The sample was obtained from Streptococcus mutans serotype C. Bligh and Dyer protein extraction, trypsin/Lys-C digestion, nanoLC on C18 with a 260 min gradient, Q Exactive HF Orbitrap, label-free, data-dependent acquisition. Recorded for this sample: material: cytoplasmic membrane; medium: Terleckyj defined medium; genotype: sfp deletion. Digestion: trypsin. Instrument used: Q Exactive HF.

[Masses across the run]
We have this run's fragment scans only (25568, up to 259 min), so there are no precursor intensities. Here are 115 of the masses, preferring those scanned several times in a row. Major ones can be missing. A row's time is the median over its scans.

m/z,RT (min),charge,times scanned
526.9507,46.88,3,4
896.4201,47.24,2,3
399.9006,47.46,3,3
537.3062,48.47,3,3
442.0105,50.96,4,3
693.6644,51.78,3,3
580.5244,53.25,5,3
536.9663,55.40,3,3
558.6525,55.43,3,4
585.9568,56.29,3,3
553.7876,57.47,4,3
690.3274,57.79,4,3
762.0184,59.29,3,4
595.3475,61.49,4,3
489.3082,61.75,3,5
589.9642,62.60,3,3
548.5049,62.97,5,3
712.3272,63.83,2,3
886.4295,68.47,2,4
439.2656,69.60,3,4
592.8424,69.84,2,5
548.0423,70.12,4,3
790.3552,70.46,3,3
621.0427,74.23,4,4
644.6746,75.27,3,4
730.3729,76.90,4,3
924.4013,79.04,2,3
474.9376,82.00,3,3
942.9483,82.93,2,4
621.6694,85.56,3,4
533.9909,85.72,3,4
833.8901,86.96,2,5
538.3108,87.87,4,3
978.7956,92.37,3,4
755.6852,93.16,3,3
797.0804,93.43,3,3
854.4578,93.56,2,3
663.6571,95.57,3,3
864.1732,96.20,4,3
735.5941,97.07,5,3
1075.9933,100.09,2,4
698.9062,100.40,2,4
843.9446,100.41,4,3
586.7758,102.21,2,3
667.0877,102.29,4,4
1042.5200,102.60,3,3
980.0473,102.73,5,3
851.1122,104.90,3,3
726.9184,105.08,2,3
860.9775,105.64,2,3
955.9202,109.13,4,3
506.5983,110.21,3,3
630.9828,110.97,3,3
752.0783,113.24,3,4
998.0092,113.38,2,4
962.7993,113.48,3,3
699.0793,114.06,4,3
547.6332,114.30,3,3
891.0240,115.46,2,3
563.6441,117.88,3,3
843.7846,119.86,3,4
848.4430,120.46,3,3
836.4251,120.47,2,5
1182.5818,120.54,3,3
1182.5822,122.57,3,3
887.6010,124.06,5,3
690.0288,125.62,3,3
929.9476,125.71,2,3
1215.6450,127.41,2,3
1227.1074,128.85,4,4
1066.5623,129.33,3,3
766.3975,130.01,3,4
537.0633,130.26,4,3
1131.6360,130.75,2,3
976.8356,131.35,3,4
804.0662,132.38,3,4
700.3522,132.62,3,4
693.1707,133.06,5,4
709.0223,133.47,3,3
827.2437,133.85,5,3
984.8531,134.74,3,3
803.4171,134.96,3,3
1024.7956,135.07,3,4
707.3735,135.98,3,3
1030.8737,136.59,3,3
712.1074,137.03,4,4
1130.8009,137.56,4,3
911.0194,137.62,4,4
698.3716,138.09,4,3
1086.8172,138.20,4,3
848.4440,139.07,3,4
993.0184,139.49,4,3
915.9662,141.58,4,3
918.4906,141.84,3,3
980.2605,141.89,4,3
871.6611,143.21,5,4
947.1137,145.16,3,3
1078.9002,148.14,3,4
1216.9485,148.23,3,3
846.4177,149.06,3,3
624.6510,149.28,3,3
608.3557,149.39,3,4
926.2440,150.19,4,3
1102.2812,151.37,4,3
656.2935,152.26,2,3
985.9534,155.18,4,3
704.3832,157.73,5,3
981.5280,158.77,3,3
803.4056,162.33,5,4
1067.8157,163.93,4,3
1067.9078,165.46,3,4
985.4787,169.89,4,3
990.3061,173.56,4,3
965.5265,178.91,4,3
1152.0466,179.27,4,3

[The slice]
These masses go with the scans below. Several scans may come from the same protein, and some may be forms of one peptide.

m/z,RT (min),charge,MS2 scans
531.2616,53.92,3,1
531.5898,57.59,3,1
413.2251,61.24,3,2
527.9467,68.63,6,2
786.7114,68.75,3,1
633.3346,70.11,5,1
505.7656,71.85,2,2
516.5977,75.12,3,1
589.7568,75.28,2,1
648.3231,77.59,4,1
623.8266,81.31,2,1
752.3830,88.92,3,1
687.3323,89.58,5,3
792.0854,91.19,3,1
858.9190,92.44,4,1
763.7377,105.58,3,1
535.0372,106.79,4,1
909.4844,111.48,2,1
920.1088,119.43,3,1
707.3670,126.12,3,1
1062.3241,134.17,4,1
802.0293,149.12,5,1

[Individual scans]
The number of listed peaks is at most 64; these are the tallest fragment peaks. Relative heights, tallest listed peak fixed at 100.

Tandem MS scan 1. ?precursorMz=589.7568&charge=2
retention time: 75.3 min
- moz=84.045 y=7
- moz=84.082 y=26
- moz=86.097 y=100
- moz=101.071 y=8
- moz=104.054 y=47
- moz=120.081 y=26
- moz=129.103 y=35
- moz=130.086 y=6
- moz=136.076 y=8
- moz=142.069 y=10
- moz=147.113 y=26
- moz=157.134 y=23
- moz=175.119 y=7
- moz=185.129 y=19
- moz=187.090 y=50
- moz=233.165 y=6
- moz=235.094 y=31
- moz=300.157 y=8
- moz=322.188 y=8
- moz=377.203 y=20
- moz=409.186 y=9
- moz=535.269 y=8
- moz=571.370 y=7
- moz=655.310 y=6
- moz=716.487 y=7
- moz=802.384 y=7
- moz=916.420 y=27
What each peak is: 147.113 y1 | 377.203 y3 | 655.310 y5 | 802.384 y6 | 916.420 y7 | 129.103 y1-H2O | 130.086 y1-NH3 | 235.094 a2 | 409.186 internal-NFF | 84.045 immonium E-H2O | 84.082 immonium K-NH3 | 104.054 immonium M | 120.081 immonium F
Best hit: MMNFFMTEK (confident, 99%)

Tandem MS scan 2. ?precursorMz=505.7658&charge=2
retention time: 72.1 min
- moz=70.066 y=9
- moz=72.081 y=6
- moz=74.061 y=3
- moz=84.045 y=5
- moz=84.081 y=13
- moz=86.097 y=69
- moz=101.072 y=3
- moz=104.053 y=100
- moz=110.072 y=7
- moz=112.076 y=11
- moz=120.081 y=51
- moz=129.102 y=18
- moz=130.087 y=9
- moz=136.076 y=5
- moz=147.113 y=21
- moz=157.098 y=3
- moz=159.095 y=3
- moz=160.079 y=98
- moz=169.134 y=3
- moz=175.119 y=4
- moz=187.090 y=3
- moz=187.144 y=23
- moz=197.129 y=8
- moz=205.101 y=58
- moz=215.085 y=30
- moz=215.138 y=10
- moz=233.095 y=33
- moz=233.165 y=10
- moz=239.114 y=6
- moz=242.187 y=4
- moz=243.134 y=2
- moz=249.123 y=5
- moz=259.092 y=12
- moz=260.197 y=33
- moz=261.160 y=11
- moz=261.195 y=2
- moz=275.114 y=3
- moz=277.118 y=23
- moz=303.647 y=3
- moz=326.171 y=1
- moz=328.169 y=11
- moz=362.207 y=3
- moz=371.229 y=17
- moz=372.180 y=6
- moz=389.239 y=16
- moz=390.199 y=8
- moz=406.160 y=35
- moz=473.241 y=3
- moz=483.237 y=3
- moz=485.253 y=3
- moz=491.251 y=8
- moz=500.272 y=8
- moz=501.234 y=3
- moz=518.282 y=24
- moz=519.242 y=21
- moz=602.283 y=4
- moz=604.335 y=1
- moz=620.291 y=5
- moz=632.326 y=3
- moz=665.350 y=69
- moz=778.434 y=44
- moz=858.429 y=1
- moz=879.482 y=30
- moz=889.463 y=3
What each peak is: 147.113 y1 | 260.197 y2 | 389.239 y3 | 518.282 y4 | 665.350 y5 | 778.434 y6 | 879.482 y7 | 233.095 b2 | 129.102 y1-H2O | 130.087 y1-NH3 | 242.187 y2-H2O | 371.229 y3-H2O | 500.272 y4-H2O | 215.085 b2-H2O | 328.169 b3-H2O | 205.101 a2 | 187.144 internal-TI-CO | 197.129 internal-TI-H2O | 215.138 internal-TI | 233.165 internal-IF-CO | 243.134 internal-EL | 249.123 internal-FE-CO | 259.092 internal-EE | 261.160 internal-IF | 277.118 internal-FE | 362.207 internal-TIF | 406.160 internal-FEE | 491.251 internal-TIFE | 519.242 internal-IFEE | 74.061 immonium T | 84.045 immonium E-H2O | 84.081 immonium K-NH3 | 86.097 immonium L/I | 104.053 immonium M | 120.081 immonium F
Best hit: MTIFEELK (confident, 99%)

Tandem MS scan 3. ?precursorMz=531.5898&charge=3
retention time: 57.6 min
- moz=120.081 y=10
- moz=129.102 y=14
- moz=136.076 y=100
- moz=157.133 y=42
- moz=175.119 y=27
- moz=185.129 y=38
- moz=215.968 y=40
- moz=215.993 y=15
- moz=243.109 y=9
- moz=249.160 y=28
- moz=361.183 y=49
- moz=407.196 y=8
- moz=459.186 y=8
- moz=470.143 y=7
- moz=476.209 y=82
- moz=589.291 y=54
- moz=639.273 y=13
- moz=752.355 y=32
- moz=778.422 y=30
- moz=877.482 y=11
What each peak is: 175.119 y1 | 361.183 y3 | 476.209 y4 | 589.291 y5 | 752.355 y6 | 459.186 y4-NH3 | 639.273 b6-H2O | 157.133 internal-AI-CO | 185.129 internal-AI | 243.109 internal-QN | 136.076 immonium Y
Best hit: EDLQNGAIYIN[+0.9840]GER (probable, 90%)

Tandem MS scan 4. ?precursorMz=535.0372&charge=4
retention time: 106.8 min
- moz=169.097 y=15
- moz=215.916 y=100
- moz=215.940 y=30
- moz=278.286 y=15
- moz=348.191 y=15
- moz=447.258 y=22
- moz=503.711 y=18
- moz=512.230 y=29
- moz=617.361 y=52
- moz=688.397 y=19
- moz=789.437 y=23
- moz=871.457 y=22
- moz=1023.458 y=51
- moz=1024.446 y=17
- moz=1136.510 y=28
What each peak is: 348.191 y3 | 447.258 y4 | 617.361 y6 | 688.397 y7 | 789.437 y8 | 1023.458 b9 | 512.230 b9^2 | 1136.510 b10 | 503.711 b9-NH3^2
Best hit: SNDNHNIVELLVTAGIVNSK (probable, 90%)

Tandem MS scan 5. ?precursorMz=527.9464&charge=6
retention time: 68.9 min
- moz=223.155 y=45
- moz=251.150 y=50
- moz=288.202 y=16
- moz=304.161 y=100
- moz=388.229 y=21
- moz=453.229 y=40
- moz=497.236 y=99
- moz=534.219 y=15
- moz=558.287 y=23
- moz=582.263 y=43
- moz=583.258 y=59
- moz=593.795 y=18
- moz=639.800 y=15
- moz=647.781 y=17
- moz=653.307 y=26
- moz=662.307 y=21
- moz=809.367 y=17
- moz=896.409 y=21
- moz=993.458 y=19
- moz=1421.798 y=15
What each peak is: 304.161 y2 | 534.219 y4 | 662.307 y5 | 809.367 y6 | 896.409 y7 | 993.458 y8 | 497.236 y8^2 | 583.258 y10^2 | 639.800 y11^2 | 251.150 b2 | 223.155 a2
Best hit: HLQLAGHKPYALVGGATGLIGDPSFKDDER (probable, 90%)

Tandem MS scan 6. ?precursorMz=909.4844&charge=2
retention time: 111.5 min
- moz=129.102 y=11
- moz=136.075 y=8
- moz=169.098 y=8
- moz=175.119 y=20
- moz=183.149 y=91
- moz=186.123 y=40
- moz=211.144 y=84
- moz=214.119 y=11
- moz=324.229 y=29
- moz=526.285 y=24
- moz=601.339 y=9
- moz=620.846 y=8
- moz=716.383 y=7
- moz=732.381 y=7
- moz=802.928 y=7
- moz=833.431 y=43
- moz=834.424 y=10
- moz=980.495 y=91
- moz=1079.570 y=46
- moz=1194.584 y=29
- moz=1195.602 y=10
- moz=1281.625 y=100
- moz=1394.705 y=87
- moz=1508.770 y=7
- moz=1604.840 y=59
What each peak is: 175.119 y1 | 601.339 y5 | 732.381 y6 | 833.431 y7 | 980.495 y8 | 1079.570 y9 | 1194.584 y10 | 1281.625 y11 | 1394.705 y12 | 1604.840 y14 | 802.928 y14^2 | 214.119 b2 | 186.123 a2 | 183.149 internal-PI-CO | 211.144 internal-PI | 324.229 internal-PIL | 526.285 internal-PILSD
Best hit: NVPILSDVFTMNNVVR (confident, 99%)

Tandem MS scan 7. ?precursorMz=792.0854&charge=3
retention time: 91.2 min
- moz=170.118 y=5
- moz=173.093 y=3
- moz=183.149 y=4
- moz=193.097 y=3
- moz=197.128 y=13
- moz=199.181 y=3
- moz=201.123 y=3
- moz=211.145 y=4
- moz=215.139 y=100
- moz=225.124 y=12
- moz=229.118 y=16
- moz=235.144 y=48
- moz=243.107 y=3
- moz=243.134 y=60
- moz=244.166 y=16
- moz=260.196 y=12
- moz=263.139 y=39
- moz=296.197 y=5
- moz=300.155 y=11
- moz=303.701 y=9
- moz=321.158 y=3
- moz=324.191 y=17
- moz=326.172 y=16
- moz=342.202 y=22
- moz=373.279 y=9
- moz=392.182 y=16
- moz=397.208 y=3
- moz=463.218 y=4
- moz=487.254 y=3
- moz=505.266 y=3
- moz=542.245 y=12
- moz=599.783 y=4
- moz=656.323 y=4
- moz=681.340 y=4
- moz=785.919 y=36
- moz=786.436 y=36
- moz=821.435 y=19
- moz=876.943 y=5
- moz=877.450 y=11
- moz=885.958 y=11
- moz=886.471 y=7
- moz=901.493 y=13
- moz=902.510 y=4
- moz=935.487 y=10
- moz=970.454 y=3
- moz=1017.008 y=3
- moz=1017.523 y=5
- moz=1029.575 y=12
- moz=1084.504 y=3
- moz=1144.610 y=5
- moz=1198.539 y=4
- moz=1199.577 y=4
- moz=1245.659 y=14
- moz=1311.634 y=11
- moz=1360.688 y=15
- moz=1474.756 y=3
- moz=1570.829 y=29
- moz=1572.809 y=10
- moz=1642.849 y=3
What each peak is: 260.196 y2 | 373.279 y3 | 901.493 y8 | 1029.575 y9 | 1144.610 y10 | 1245.659 y11 | 1360.688 y12 | 1570.829 y14 | 785.919 y14^2 | 821.435 y15^2 | 885.958 y16^2 | 935.487 y17^2 | 1017.008 y18^2 | 243.134 b2 | 342.202 b3 | 505.266 b4 | 876.943 y16-H2O^2 | 877.450 y16-NH3^2 | 225.124 b2-H2O | 324.191 b3-H2O | 487.254 b4-H2O | 215.139 a2 | 183.149 internal-PL-CO | 201.123 internal-VE-CO | 211.145 internal-PL | 229.118 internal-VE | 235.144 internal-VY-CO | 263.139 internal-VY | 300.155 internal-VEA | 326.172 internal-PLD | 392.182 internal-YVE | 397.208 internal-VEAP | 463.218 internal-YVEA | 542.245 internal-PLDTD
Best hit: EIVYVEAPLDTDKDGQLDLIK (confident, 99%)

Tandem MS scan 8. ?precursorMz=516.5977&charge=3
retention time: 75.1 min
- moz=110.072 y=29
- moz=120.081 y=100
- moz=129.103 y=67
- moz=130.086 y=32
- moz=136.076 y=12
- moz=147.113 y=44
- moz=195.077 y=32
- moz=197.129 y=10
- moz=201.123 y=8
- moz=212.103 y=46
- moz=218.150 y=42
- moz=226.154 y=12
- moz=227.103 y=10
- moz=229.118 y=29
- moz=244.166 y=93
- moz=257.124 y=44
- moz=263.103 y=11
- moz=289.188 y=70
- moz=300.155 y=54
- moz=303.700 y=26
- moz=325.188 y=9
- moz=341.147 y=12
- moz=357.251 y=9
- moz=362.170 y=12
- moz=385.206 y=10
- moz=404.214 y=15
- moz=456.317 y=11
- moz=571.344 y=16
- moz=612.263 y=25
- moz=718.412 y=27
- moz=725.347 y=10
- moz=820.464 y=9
What each peak is: none made
Best hit: none found

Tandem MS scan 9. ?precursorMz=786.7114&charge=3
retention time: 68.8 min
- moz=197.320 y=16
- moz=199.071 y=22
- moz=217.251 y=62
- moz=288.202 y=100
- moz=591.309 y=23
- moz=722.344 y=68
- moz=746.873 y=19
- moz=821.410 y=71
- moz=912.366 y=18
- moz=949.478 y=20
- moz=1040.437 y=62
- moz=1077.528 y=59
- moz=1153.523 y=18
What each peak is: 288.202 y2 | 591.309 y5 | 722.344 y6 | 821.410 y7 | 949.478 y8 | 1077.528 y10 | 1040.437 b10 | 1153.523 b11 | 199.071 b2-H2O
Best hit: DTAMIHGGEQLQGAQVMSTDLR (probable, 90%)

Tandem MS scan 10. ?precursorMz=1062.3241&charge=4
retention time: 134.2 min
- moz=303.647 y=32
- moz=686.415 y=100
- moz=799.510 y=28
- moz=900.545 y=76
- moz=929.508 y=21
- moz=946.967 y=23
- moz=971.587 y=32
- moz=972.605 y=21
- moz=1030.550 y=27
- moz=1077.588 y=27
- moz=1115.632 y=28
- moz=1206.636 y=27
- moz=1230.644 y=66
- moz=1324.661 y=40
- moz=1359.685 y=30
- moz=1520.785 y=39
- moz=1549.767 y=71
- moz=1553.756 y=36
What each peak is: 686.415 y7 | 799.510 y8 | 900.545 y9 | 971.587 y10 | 1115.632 y12 | 1324.661 b11 | 1520.785 b13 | 1206.636 b34^3
Best hit: EKFTSLLNDYLPVPNVKDYIVTPAVAENGSATLGNLALAK (possible, 60%)

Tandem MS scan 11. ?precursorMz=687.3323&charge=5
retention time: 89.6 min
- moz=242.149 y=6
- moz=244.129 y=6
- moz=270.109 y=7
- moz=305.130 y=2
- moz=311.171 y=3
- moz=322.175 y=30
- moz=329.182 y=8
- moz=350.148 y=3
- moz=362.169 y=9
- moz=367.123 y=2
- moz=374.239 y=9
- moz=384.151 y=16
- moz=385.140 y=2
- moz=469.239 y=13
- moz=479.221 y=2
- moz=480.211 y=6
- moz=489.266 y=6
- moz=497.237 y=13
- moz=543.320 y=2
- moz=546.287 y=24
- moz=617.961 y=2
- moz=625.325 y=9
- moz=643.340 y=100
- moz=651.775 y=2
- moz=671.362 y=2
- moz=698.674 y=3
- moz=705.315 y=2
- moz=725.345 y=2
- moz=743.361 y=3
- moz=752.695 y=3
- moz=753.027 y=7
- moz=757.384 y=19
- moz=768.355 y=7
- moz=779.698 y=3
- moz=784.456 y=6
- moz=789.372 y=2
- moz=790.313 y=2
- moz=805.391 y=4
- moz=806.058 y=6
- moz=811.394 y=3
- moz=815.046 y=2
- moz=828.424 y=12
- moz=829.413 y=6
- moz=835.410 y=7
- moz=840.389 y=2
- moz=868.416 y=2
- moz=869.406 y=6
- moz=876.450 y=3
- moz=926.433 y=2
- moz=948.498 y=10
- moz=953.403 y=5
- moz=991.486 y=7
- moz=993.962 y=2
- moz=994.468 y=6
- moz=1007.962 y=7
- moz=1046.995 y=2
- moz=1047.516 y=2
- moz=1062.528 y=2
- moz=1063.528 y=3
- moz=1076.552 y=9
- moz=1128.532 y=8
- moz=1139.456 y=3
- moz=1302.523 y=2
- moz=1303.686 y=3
What each peak is: 374.239 y3 | 489.266 y4 | 546.287 y5 | 643.340 y6 | 322.175 y6^2 | 757.384 y7 | 828.424 y8 | 991.486 y9 | 242.149 b3 | 329.182 b4 | 671.362 b7 | 784.456 b8 | 1076.552 b10 | 1303.686 b12 | 1046.995 b19^2 | 1128.532 b20^2 | 752.695 b20^3 | 625.325 y6-H2O | 811.394 y8-NH3 | 311.171 b4-H2O | 244.129 internal-DK | 270.109 internal-PGD | 350.148 internal-YW | 384.151 internal-NPGD | 497.237 internal-PGDNI
Best hit: AGISVDKLYELNPEHMTHGYWYANPGDNIK (confident, 99%)

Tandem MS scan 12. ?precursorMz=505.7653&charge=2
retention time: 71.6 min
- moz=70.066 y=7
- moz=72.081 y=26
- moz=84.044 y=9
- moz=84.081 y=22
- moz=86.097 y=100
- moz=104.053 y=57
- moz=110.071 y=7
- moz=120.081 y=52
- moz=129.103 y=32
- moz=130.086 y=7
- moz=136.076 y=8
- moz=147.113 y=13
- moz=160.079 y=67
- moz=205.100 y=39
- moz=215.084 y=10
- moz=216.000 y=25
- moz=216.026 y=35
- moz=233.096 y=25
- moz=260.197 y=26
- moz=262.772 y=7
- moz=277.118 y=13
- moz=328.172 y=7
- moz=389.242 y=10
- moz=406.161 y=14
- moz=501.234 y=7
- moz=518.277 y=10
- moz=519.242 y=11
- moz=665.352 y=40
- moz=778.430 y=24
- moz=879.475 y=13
Same precursor as scan 2. Shared peaks include scan 2's b2, y1, y2, y3, y4, y5, y6 and y7.
What each peak is: 147.113 y1 | 260.197 y2 | 389.242 y3 | 518.277 y4 | 665.352 y5 | 778.430 y6 | 879.475 y7 | 233.096 b2 | 129.103 y1-H2O | 130.086 y1-NH3 | 215.084 b2-H2O | 328.172 b3-H2O | 205.100 a2 | 277.118 internal-FE | 406.161 internal-FEE | 519.242 internal-IFEE | 84.044 immonium E-H2O | 84.081 immonium K-NH3 | 86.097 immonium L/I | 104.053 immonium M | 120.081 immonium F
Best hit: MTIFEELK (confident, 99%)

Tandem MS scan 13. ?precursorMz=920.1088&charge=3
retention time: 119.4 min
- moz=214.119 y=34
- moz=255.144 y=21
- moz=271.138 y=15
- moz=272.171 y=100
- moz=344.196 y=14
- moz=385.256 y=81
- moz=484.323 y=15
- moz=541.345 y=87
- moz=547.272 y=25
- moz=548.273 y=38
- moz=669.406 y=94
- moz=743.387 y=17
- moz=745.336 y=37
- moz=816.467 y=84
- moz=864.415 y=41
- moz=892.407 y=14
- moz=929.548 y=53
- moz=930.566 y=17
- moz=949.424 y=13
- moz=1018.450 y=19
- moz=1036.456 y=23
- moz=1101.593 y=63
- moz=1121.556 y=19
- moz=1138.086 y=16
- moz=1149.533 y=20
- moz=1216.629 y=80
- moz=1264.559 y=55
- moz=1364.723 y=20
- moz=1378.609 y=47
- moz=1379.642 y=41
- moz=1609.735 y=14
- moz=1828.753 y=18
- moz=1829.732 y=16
What each peak is: none made
Best hit: no peptide assigned
A peptide near this m/z would explain some peaks: IREWC[+57.0215]FGSLDGGYDGDLFQGVLPR [z=3] - 272.171 y2 | 385.256 y3 | 484.323 y4 | 541.345 y5 | 669.406 y6 | 816.467 y7 | 892.407 b6 | 1216.629 y11 | 1828.753 b16

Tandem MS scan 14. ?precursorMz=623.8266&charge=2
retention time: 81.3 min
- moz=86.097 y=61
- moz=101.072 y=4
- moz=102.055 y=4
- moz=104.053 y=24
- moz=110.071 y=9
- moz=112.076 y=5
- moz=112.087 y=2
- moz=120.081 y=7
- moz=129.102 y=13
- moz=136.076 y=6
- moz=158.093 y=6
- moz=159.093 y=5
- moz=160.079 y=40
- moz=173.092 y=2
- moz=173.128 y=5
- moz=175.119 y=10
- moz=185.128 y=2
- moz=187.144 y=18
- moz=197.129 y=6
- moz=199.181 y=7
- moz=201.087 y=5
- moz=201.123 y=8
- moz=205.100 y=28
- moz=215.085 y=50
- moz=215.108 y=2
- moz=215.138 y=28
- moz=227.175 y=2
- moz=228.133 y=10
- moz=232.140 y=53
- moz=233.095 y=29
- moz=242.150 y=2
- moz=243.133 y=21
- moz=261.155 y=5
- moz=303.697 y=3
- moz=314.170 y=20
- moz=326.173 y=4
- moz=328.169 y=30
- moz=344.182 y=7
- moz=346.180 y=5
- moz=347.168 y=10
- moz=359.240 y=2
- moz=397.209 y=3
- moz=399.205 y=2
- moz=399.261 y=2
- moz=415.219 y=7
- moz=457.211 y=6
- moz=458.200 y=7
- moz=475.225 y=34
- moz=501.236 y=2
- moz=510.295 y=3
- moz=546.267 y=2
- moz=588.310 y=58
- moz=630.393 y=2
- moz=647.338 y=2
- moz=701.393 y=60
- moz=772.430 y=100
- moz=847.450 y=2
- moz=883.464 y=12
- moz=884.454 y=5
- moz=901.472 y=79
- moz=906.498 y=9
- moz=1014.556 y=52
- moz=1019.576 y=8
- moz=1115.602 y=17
What each peak is: 175.119 y1 | 232.140 y2 | 347.168 y3 | 588.310 y5 | 701.393 y6 | 901.472 y8 | 1014.556 y9 | 1115.602 y10 | 233.095 b2 | 346.180 b3 | 475.225 b4 | 772.430 b7 | 158.093 y1-NH3 | 458.200 y4-NH3 | 884.454 y8-NH3 | 215.085 b2-H2O | 328.169 b3-H2O | 457.211 b4-H2O | 883.464 b8-NH3 | 205.100 a2 | 173.092 internal-EA-CO | 185.128 internal-AL | 187.144 internal-TL-CO | 197.129 internal-TL-H2O | 199.181 internal-LI-CO | 201.087 internal-EA | 215.138 internal-TL | 227.175 internal-LI | 242.150 internal-IQ | 243.133 internal-LE | 314.170 internal-LEA | 326.173 internal-TLE-H2O | 344.182 internal-TLE | 415.219 internal-TLEA | 86.097 immonium L/I | 101.072 immonium Q | 102.055 immonium E | 104.053 immonium M | 112.087 immonium R-NH3
Best hit: MTLEALIQDGR (confident, 99%)

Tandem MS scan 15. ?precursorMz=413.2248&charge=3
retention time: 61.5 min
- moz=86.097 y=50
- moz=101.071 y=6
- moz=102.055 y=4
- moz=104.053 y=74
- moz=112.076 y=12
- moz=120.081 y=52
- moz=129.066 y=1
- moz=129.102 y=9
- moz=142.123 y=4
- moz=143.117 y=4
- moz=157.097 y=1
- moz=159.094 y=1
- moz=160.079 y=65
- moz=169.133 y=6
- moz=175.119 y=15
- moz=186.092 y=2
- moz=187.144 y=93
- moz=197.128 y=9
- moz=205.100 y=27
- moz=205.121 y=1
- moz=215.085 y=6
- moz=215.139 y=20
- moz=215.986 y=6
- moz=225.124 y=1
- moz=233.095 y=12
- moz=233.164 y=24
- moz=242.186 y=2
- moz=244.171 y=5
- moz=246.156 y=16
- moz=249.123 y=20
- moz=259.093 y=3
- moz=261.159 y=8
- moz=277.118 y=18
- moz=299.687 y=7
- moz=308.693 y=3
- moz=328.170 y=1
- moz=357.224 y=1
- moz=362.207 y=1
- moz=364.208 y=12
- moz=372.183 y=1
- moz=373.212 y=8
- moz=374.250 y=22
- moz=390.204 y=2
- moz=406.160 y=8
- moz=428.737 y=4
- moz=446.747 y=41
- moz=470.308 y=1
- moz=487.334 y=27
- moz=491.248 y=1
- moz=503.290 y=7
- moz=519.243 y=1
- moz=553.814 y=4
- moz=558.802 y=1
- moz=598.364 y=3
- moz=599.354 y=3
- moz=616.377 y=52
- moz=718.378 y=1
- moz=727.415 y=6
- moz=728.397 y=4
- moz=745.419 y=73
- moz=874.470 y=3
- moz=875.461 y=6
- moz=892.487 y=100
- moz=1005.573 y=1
Compared with scan 2, this peptide measures about 227.14 Da heavier. Shared peaks include scan 2's b2. Moved by the same mass: that scan's y1 to 374.250 (y3 here), y2 to 487.334 (y4 here), y3 to 616.377 (y5 here), y4 to 745.419 (y6 here), y5 to 892.487 (y7 here).
What each peak is: 175.119 y1 | 246.156 y2 | 374.250 y3 | 487.334 y4 | 244.171 y4^2 | 616.377 y5 | 308.693 y5^2 | 745.419 y6 | 373.212 y6^2 | 892.487 y7 | 446.747 y7^2 | 1005.573 y8 | 503.290 y8^2 | 553.814 y9^2 | 233.095 b2 | 357.224 y3-NH3 | 470.308 y4-NH3 | 598.364 y5-H2O | 599.354 y5-NH3 | 299.687 y5-H2O^2 | 727.415 y6-H2O | 728.397 y6-NH3 | 364.208 y6-H2O^2 | 874.470 y7-H2O | 875.461 y7-NH3 | 215.085 b2-H2O | 328.170 b3-H2O | 205.100 a2 | 187.144 internal-TI-CO | 197.128 internal-TI-H2O | 215.139 internal-TI | 233.164 internal-IF-CO | 242.186 internal-LK | 249.123 internal-FE-CO | 259.093 internal-EE | 261.159 internal-IF | 277.118 internal-FE | 362.207 internal-TIF | 390.204 internal-IFE | 406.160 internal-FEE | 491.248 internal-TIFE | 519.243 internal-IFEE | 86.097 immonium L/I | 102.055 immonium E | 104.053 immonium M | 120.081 immonium F
Best hit: MTIFEELKAR (confident, 99%)

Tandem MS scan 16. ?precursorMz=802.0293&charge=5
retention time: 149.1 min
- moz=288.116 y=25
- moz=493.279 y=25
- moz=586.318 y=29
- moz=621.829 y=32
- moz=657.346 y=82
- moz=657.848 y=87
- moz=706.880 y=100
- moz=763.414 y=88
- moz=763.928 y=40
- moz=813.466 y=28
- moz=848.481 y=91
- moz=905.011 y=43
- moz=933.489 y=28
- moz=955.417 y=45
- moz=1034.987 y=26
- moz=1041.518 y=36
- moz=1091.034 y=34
What each peak is: 493.279 y10^2 | 586.318 y12^2 | 621.829 y13^2 | 657.346 y14^2 | 763.414 y16^2 | 848.481 y18^2 | 905.011 y19^2 | 706.880 b13^2 | 1041.518 b20-NH3^2 | 1091.034 b21-NH3^2 | 657.848 y14^2 13C
Best hit: ENPVVINTIASHHGDVEAQSVIAVLVAAADALSSARPGAR (possible, 60%)

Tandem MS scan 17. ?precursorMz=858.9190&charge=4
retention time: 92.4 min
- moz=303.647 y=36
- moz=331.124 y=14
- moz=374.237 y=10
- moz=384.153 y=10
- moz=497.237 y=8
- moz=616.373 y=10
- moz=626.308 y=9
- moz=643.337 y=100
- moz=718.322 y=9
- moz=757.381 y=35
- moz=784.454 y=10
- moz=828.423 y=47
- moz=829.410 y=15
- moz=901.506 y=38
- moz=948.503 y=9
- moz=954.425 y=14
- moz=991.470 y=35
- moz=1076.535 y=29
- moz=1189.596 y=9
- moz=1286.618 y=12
The same neutral mass as scan 11, in a different charge state, but 3 min later. Recurring here: that scan's b8, y3, y6, y7, y8 and y9.
What each peak is: 374.237 y3 | 643.337 y6 | 757.381 y7 | 828.423 y8 | 991.470 y9 | 784.454 b8 | 626.308 y6-NH3 | 497.237 internal-PGDNI
Best hit: AGISVDKLYELNPEHMTHGYWYANPGDNIK (possible, 60%)

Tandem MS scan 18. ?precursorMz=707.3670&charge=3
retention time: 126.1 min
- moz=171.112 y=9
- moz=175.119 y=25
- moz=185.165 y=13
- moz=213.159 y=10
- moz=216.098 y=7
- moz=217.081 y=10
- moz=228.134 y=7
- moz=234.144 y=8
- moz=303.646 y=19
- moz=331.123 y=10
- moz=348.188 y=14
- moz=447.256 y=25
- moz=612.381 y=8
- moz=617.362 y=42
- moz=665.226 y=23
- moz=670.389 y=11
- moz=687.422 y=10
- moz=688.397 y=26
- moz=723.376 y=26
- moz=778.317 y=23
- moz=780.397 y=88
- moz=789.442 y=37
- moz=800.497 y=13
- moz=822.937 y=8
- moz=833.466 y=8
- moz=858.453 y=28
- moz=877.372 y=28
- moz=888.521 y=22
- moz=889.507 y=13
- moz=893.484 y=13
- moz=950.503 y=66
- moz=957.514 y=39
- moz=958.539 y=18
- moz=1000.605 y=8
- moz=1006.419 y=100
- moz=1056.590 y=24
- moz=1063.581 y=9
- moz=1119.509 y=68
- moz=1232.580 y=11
What each peak is: 234.144 y2 | 348.188 y3 | 447.256 y4 | 617.362 y6 | 688.397 y7 | 789.442 y8 | 888.521 y9 | 665.226 b6 | 778.317 b7 | 877.372 b8 | 1006.419 b9 | 1119.509 b10 | 1232.580 b11 | 670.389 y7-H2O | 893.484 y17-H2O^2 | 171.112 internal-GI | 185.165 internal-IV-CO | 213.159 internal-IV | 228.134 internal-NI
Best hit: SNDN[-17.0265]HNIVELLVTAGIVNSK (unlikely, 25%) / SNDNHN[-17.0265]IVELLVTAGIVNSK (unlikely, 25%) / SN[-17.0265]DNHNIVELLVTAGIVNSK (unlikely, 25%)
The site of the modification is ambiguous.

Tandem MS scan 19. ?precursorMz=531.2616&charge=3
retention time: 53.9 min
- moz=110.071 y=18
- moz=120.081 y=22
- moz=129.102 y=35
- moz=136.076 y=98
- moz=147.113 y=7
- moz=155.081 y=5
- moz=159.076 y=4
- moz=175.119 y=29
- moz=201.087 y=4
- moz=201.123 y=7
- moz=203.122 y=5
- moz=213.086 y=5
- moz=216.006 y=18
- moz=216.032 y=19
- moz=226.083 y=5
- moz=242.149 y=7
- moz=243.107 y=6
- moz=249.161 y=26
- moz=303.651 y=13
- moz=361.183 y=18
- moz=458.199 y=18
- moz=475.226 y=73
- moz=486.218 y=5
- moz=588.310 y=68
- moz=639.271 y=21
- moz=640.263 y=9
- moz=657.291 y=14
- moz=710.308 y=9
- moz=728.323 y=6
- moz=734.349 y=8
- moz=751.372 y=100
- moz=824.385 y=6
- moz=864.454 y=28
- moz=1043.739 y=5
Relative to scan 3, this peptide measures about 0.98 Da lighter. Recurring here: scan 3's y1 and y3. Moved by the same mass: scan 3's y4 to 475.226, y5 to 588.310, y6 to 751.372.
What each peak is: 175.119 y1 | 361.183 y3 | 475.226 y4 | 588.310 y5 | 751.372 y6 | 864.454 y7 | 486.218 b4 | 728.323 b7 | 458.199 y4-NH3 | 734.349 y6-NH3 | 639.271 b6-H2O | 640.263 b6-NH3 | 710.308 b7-H2O | 824.385 b8-NH3 | 242.149 internal-LQ | 243.107 internal-QN | 136.076 immonium Y
Best hit: EDLQNGAIYINGER (confident, 99%)

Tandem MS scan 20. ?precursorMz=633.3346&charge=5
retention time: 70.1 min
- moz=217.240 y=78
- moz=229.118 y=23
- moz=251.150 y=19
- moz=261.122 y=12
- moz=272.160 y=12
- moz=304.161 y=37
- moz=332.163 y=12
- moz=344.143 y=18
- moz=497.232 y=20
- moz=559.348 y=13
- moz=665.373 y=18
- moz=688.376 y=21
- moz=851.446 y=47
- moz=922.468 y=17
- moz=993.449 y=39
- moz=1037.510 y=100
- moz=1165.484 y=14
Same neutral mass as scan 5, at another charge. Shared peaks include scan 5's b2, y2 and y8^2.
What each peak is: 304.161 y2 | 497.232 y8^2 | 251.150 b2 | 665.373 b12^2 | 272.160 internal-TGL
Best hit: HLQLAGHKPYALVGGATGLIGDPSFKDDER (possible, 60%)

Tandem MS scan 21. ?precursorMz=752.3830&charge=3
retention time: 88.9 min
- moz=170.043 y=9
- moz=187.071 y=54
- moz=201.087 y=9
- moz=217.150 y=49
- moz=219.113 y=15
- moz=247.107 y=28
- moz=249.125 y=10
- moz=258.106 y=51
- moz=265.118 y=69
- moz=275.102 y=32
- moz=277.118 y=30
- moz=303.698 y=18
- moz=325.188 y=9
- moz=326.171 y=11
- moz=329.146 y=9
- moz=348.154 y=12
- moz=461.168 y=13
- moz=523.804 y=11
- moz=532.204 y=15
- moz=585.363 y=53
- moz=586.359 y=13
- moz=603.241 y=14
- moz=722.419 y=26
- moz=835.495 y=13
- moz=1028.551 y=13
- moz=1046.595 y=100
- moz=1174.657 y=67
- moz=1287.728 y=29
What each peak is: 585.363 y5 | 722.419 y6 | 835.495 y7 | 1046.595 y9 | 523.804 y9^2 | 1174.657 y11 | 1287.728 y12 | 275.102 b2-H2O | 461.168 b4-H2O | 532.204 b5-H2O | 603.241 b6-H2O | 265.118 a2 | 187.071 internal-GE | 201.087 internal-EA | 219.113 internal-AF | 249.125 internal-FE-CO | 258.106 internal-GEA | 277.118 internal-FE | 325.188 internal-PNL | 326.171 internal-PDL | 329.146 internal-GEAA | 348.154 internal-AFE
Best hit: EYGEAAAFEIGAPNLHPDLIK (probable, 90%)

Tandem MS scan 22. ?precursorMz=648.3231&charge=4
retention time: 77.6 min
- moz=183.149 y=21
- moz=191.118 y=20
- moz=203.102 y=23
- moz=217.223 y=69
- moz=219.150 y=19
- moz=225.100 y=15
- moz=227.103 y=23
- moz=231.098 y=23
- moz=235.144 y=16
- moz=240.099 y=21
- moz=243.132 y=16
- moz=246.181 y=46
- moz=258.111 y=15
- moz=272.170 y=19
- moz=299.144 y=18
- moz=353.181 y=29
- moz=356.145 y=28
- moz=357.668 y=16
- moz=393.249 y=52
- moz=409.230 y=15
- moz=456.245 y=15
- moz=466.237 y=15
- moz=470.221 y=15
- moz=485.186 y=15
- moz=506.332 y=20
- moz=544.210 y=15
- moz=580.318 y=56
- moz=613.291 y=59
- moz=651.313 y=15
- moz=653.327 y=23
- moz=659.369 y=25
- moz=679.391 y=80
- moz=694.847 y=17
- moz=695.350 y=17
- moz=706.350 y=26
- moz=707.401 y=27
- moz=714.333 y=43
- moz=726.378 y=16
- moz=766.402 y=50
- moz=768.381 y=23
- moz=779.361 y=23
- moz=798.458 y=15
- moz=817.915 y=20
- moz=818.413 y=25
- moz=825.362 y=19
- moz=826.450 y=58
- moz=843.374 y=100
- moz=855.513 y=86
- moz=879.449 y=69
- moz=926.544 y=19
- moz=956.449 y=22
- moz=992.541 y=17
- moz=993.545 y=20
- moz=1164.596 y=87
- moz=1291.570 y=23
What each peak is: 246.181 y2 | 393.249 y3 | 506.332 y4 | 707.401 y6 | 879.449 y8 | 992.541 y9 | 1164.596 y11 | 694.847 y13^2 | 768.381 y14^2 | 817.915 y15^2 | 231.098 b2 | 456.245 b4 | 714.333 b6 | 357.668 b6^2 | 843.374 b7 | 956.449 b8 | 825.362 b7-H2O | 470.221 b8-NH3^2 | 203.102 a2 | 356.145 internal-PEE | 485.186 internal-PEEE | 695.350 y13^2 13C | 818.413 y15^2 13C | 993.545 y9 13C
Best hit: TEKPEEELVFSHGDLGDSNIFVK (confident, 99%)

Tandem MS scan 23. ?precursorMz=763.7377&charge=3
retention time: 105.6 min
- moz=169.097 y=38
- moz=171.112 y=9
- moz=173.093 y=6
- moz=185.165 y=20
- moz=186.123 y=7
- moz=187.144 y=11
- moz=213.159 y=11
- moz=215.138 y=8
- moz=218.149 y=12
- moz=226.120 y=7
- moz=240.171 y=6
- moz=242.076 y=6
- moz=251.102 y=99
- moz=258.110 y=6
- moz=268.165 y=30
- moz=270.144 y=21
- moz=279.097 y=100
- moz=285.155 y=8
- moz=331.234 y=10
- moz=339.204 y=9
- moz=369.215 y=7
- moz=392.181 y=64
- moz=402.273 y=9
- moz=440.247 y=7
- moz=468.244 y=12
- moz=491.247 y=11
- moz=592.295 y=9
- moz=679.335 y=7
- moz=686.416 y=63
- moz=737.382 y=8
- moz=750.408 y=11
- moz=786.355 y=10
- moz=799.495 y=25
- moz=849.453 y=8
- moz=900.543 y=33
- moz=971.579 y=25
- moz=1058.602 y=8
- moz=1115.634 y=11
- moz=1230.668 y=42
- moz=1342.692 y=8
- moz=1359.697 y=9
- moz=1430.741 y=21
What each peak is: 218.149 y2 | 331.234 y3 | 402.273 y4 | 686.416 y7 | 799.495 y8 | 900.543 y9 | 971.579 y10 | 1058.602 y11 | 1115.634 y12 | 1230.668 y13 | 1359.697 y14 | 1430.741 y15 | 849.453 y18^2 | 279.097 b2 | 392.181 b3 | 491.247 b4 | 592.295 b5 | 1342.692 y14-NH3 | 251.102 a2 | 169.097 internal-PA | 171.112 internal-AV | 185.165 internal-IV-CO | 187.144 internal-TL-CO | 213.159 internal-IV | 215.138 internal-TL | 268.165 internal-PAV | 270.144 internal-TPA | 285.155 internal-LGN | 339.204 internal-PAVA | 468.244 internal-PAVAE
Best hit: DYIVTPAVAEN[+0.9840]GSATLGNLALAK (confident, 98%)

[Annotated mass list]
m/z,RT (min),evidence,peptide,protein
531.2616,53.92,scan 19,EDLQNGAIYINGER,tyrS
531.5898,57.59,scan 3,EDLQNGAIYIN[+0.9840]GER,tyrS
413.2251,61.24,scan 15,MTIFEELKAR,tyrS
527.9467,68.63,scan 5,HLQLAGHKPYALVGGATGLIGDPSFKDDER,tyrS
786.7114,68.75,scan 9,DTAMIHGGEQLQGAQVMSTDLR,murA1
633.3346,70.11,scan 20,HLQLAGHKPYALVGGATGLIGDPSFKDDER (uncertain),"tyrS, if the peptide is right"
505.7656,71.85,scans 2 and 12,MTIFEELK,tyrS
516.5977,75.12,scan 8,not assigned,-
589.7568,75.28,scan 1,MMNFFMTEK,Glucanase (Q8CVC4)
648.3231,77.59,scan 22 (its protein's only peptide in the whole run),TEKPEEELVFSHGDLGDSNIFVK,aphA3 (rests on one peptide)
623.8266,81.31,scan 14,MTLEALIQDGR,rny
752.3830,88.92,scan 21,EYGEAAAFEIGAPNLHPDLIK,rny
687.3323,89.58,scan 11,AGISVDKLYELNPEHMTHGYWYANPGDNIK,LysM peptidoglycan-binding domain-containing protein (A0AAX1K4R4)
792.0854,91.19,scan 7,EIVYVEAPLDTDKDGQLDLIK,pepX
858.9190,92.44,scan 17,AGISVDKLYELNPEHMTHGYWYANPGDNIK (uncertain),"LysM peptidoglycan-binding domain-containing protein (A0AAX1K4R4), if the peptide is right"
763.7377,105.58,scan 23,DYIVTPAVAEN[+0.9840]GSATLGNLALAK,scrK
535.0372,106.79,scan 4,SNDNHNIVELLVTAGIVNSK,tyrS
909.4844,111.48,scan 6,NVPILSDVFTMNNVVR,murA1
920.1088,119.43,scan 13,not assigned,-
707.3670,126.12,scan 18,SNDN[-17.0265]HNIVELLVTAGIVNSK (only a guess),"tyrS, if the peptide is right"
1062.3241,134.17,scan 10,EKFTSLLNDYLPVPNVKDYIVTPAVAENGSATLGNLALAK (uncertain),"a variant or close relative of scrK, if the peptide is right"
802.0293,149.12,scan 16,ENPVVINTIASHHGDVEAQSVIAVLVAAADALSSARPGAR (uncertain),"rny, if the peptide is right"

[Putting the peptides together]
- Scans 2, 3, 4, 5, 12, 15 and 19: 5 peptides of Tyrosine--tRNA ligase (tyrS, Q8DS44). These scans cover residues 1-10, 57-86, 348-367 and 372-385 of its 418 residues. Scans 18 and 20 may belong here too.
- Scans 6 and 9: 2 peptides of UDP-N-acetylglucosamine 1-carboxyvinyltransferase 1 (murA1, Q8DT57). These scans cover residues 45-60 and 354-375 of its 423 residues.
- Scans 14 and 21: 2 peptides of Ribonuclease Y (rny, Q8DVK7). These scans cover residues 283-293 and 316-336 of its 535 residues. Scan 16 may belong here too.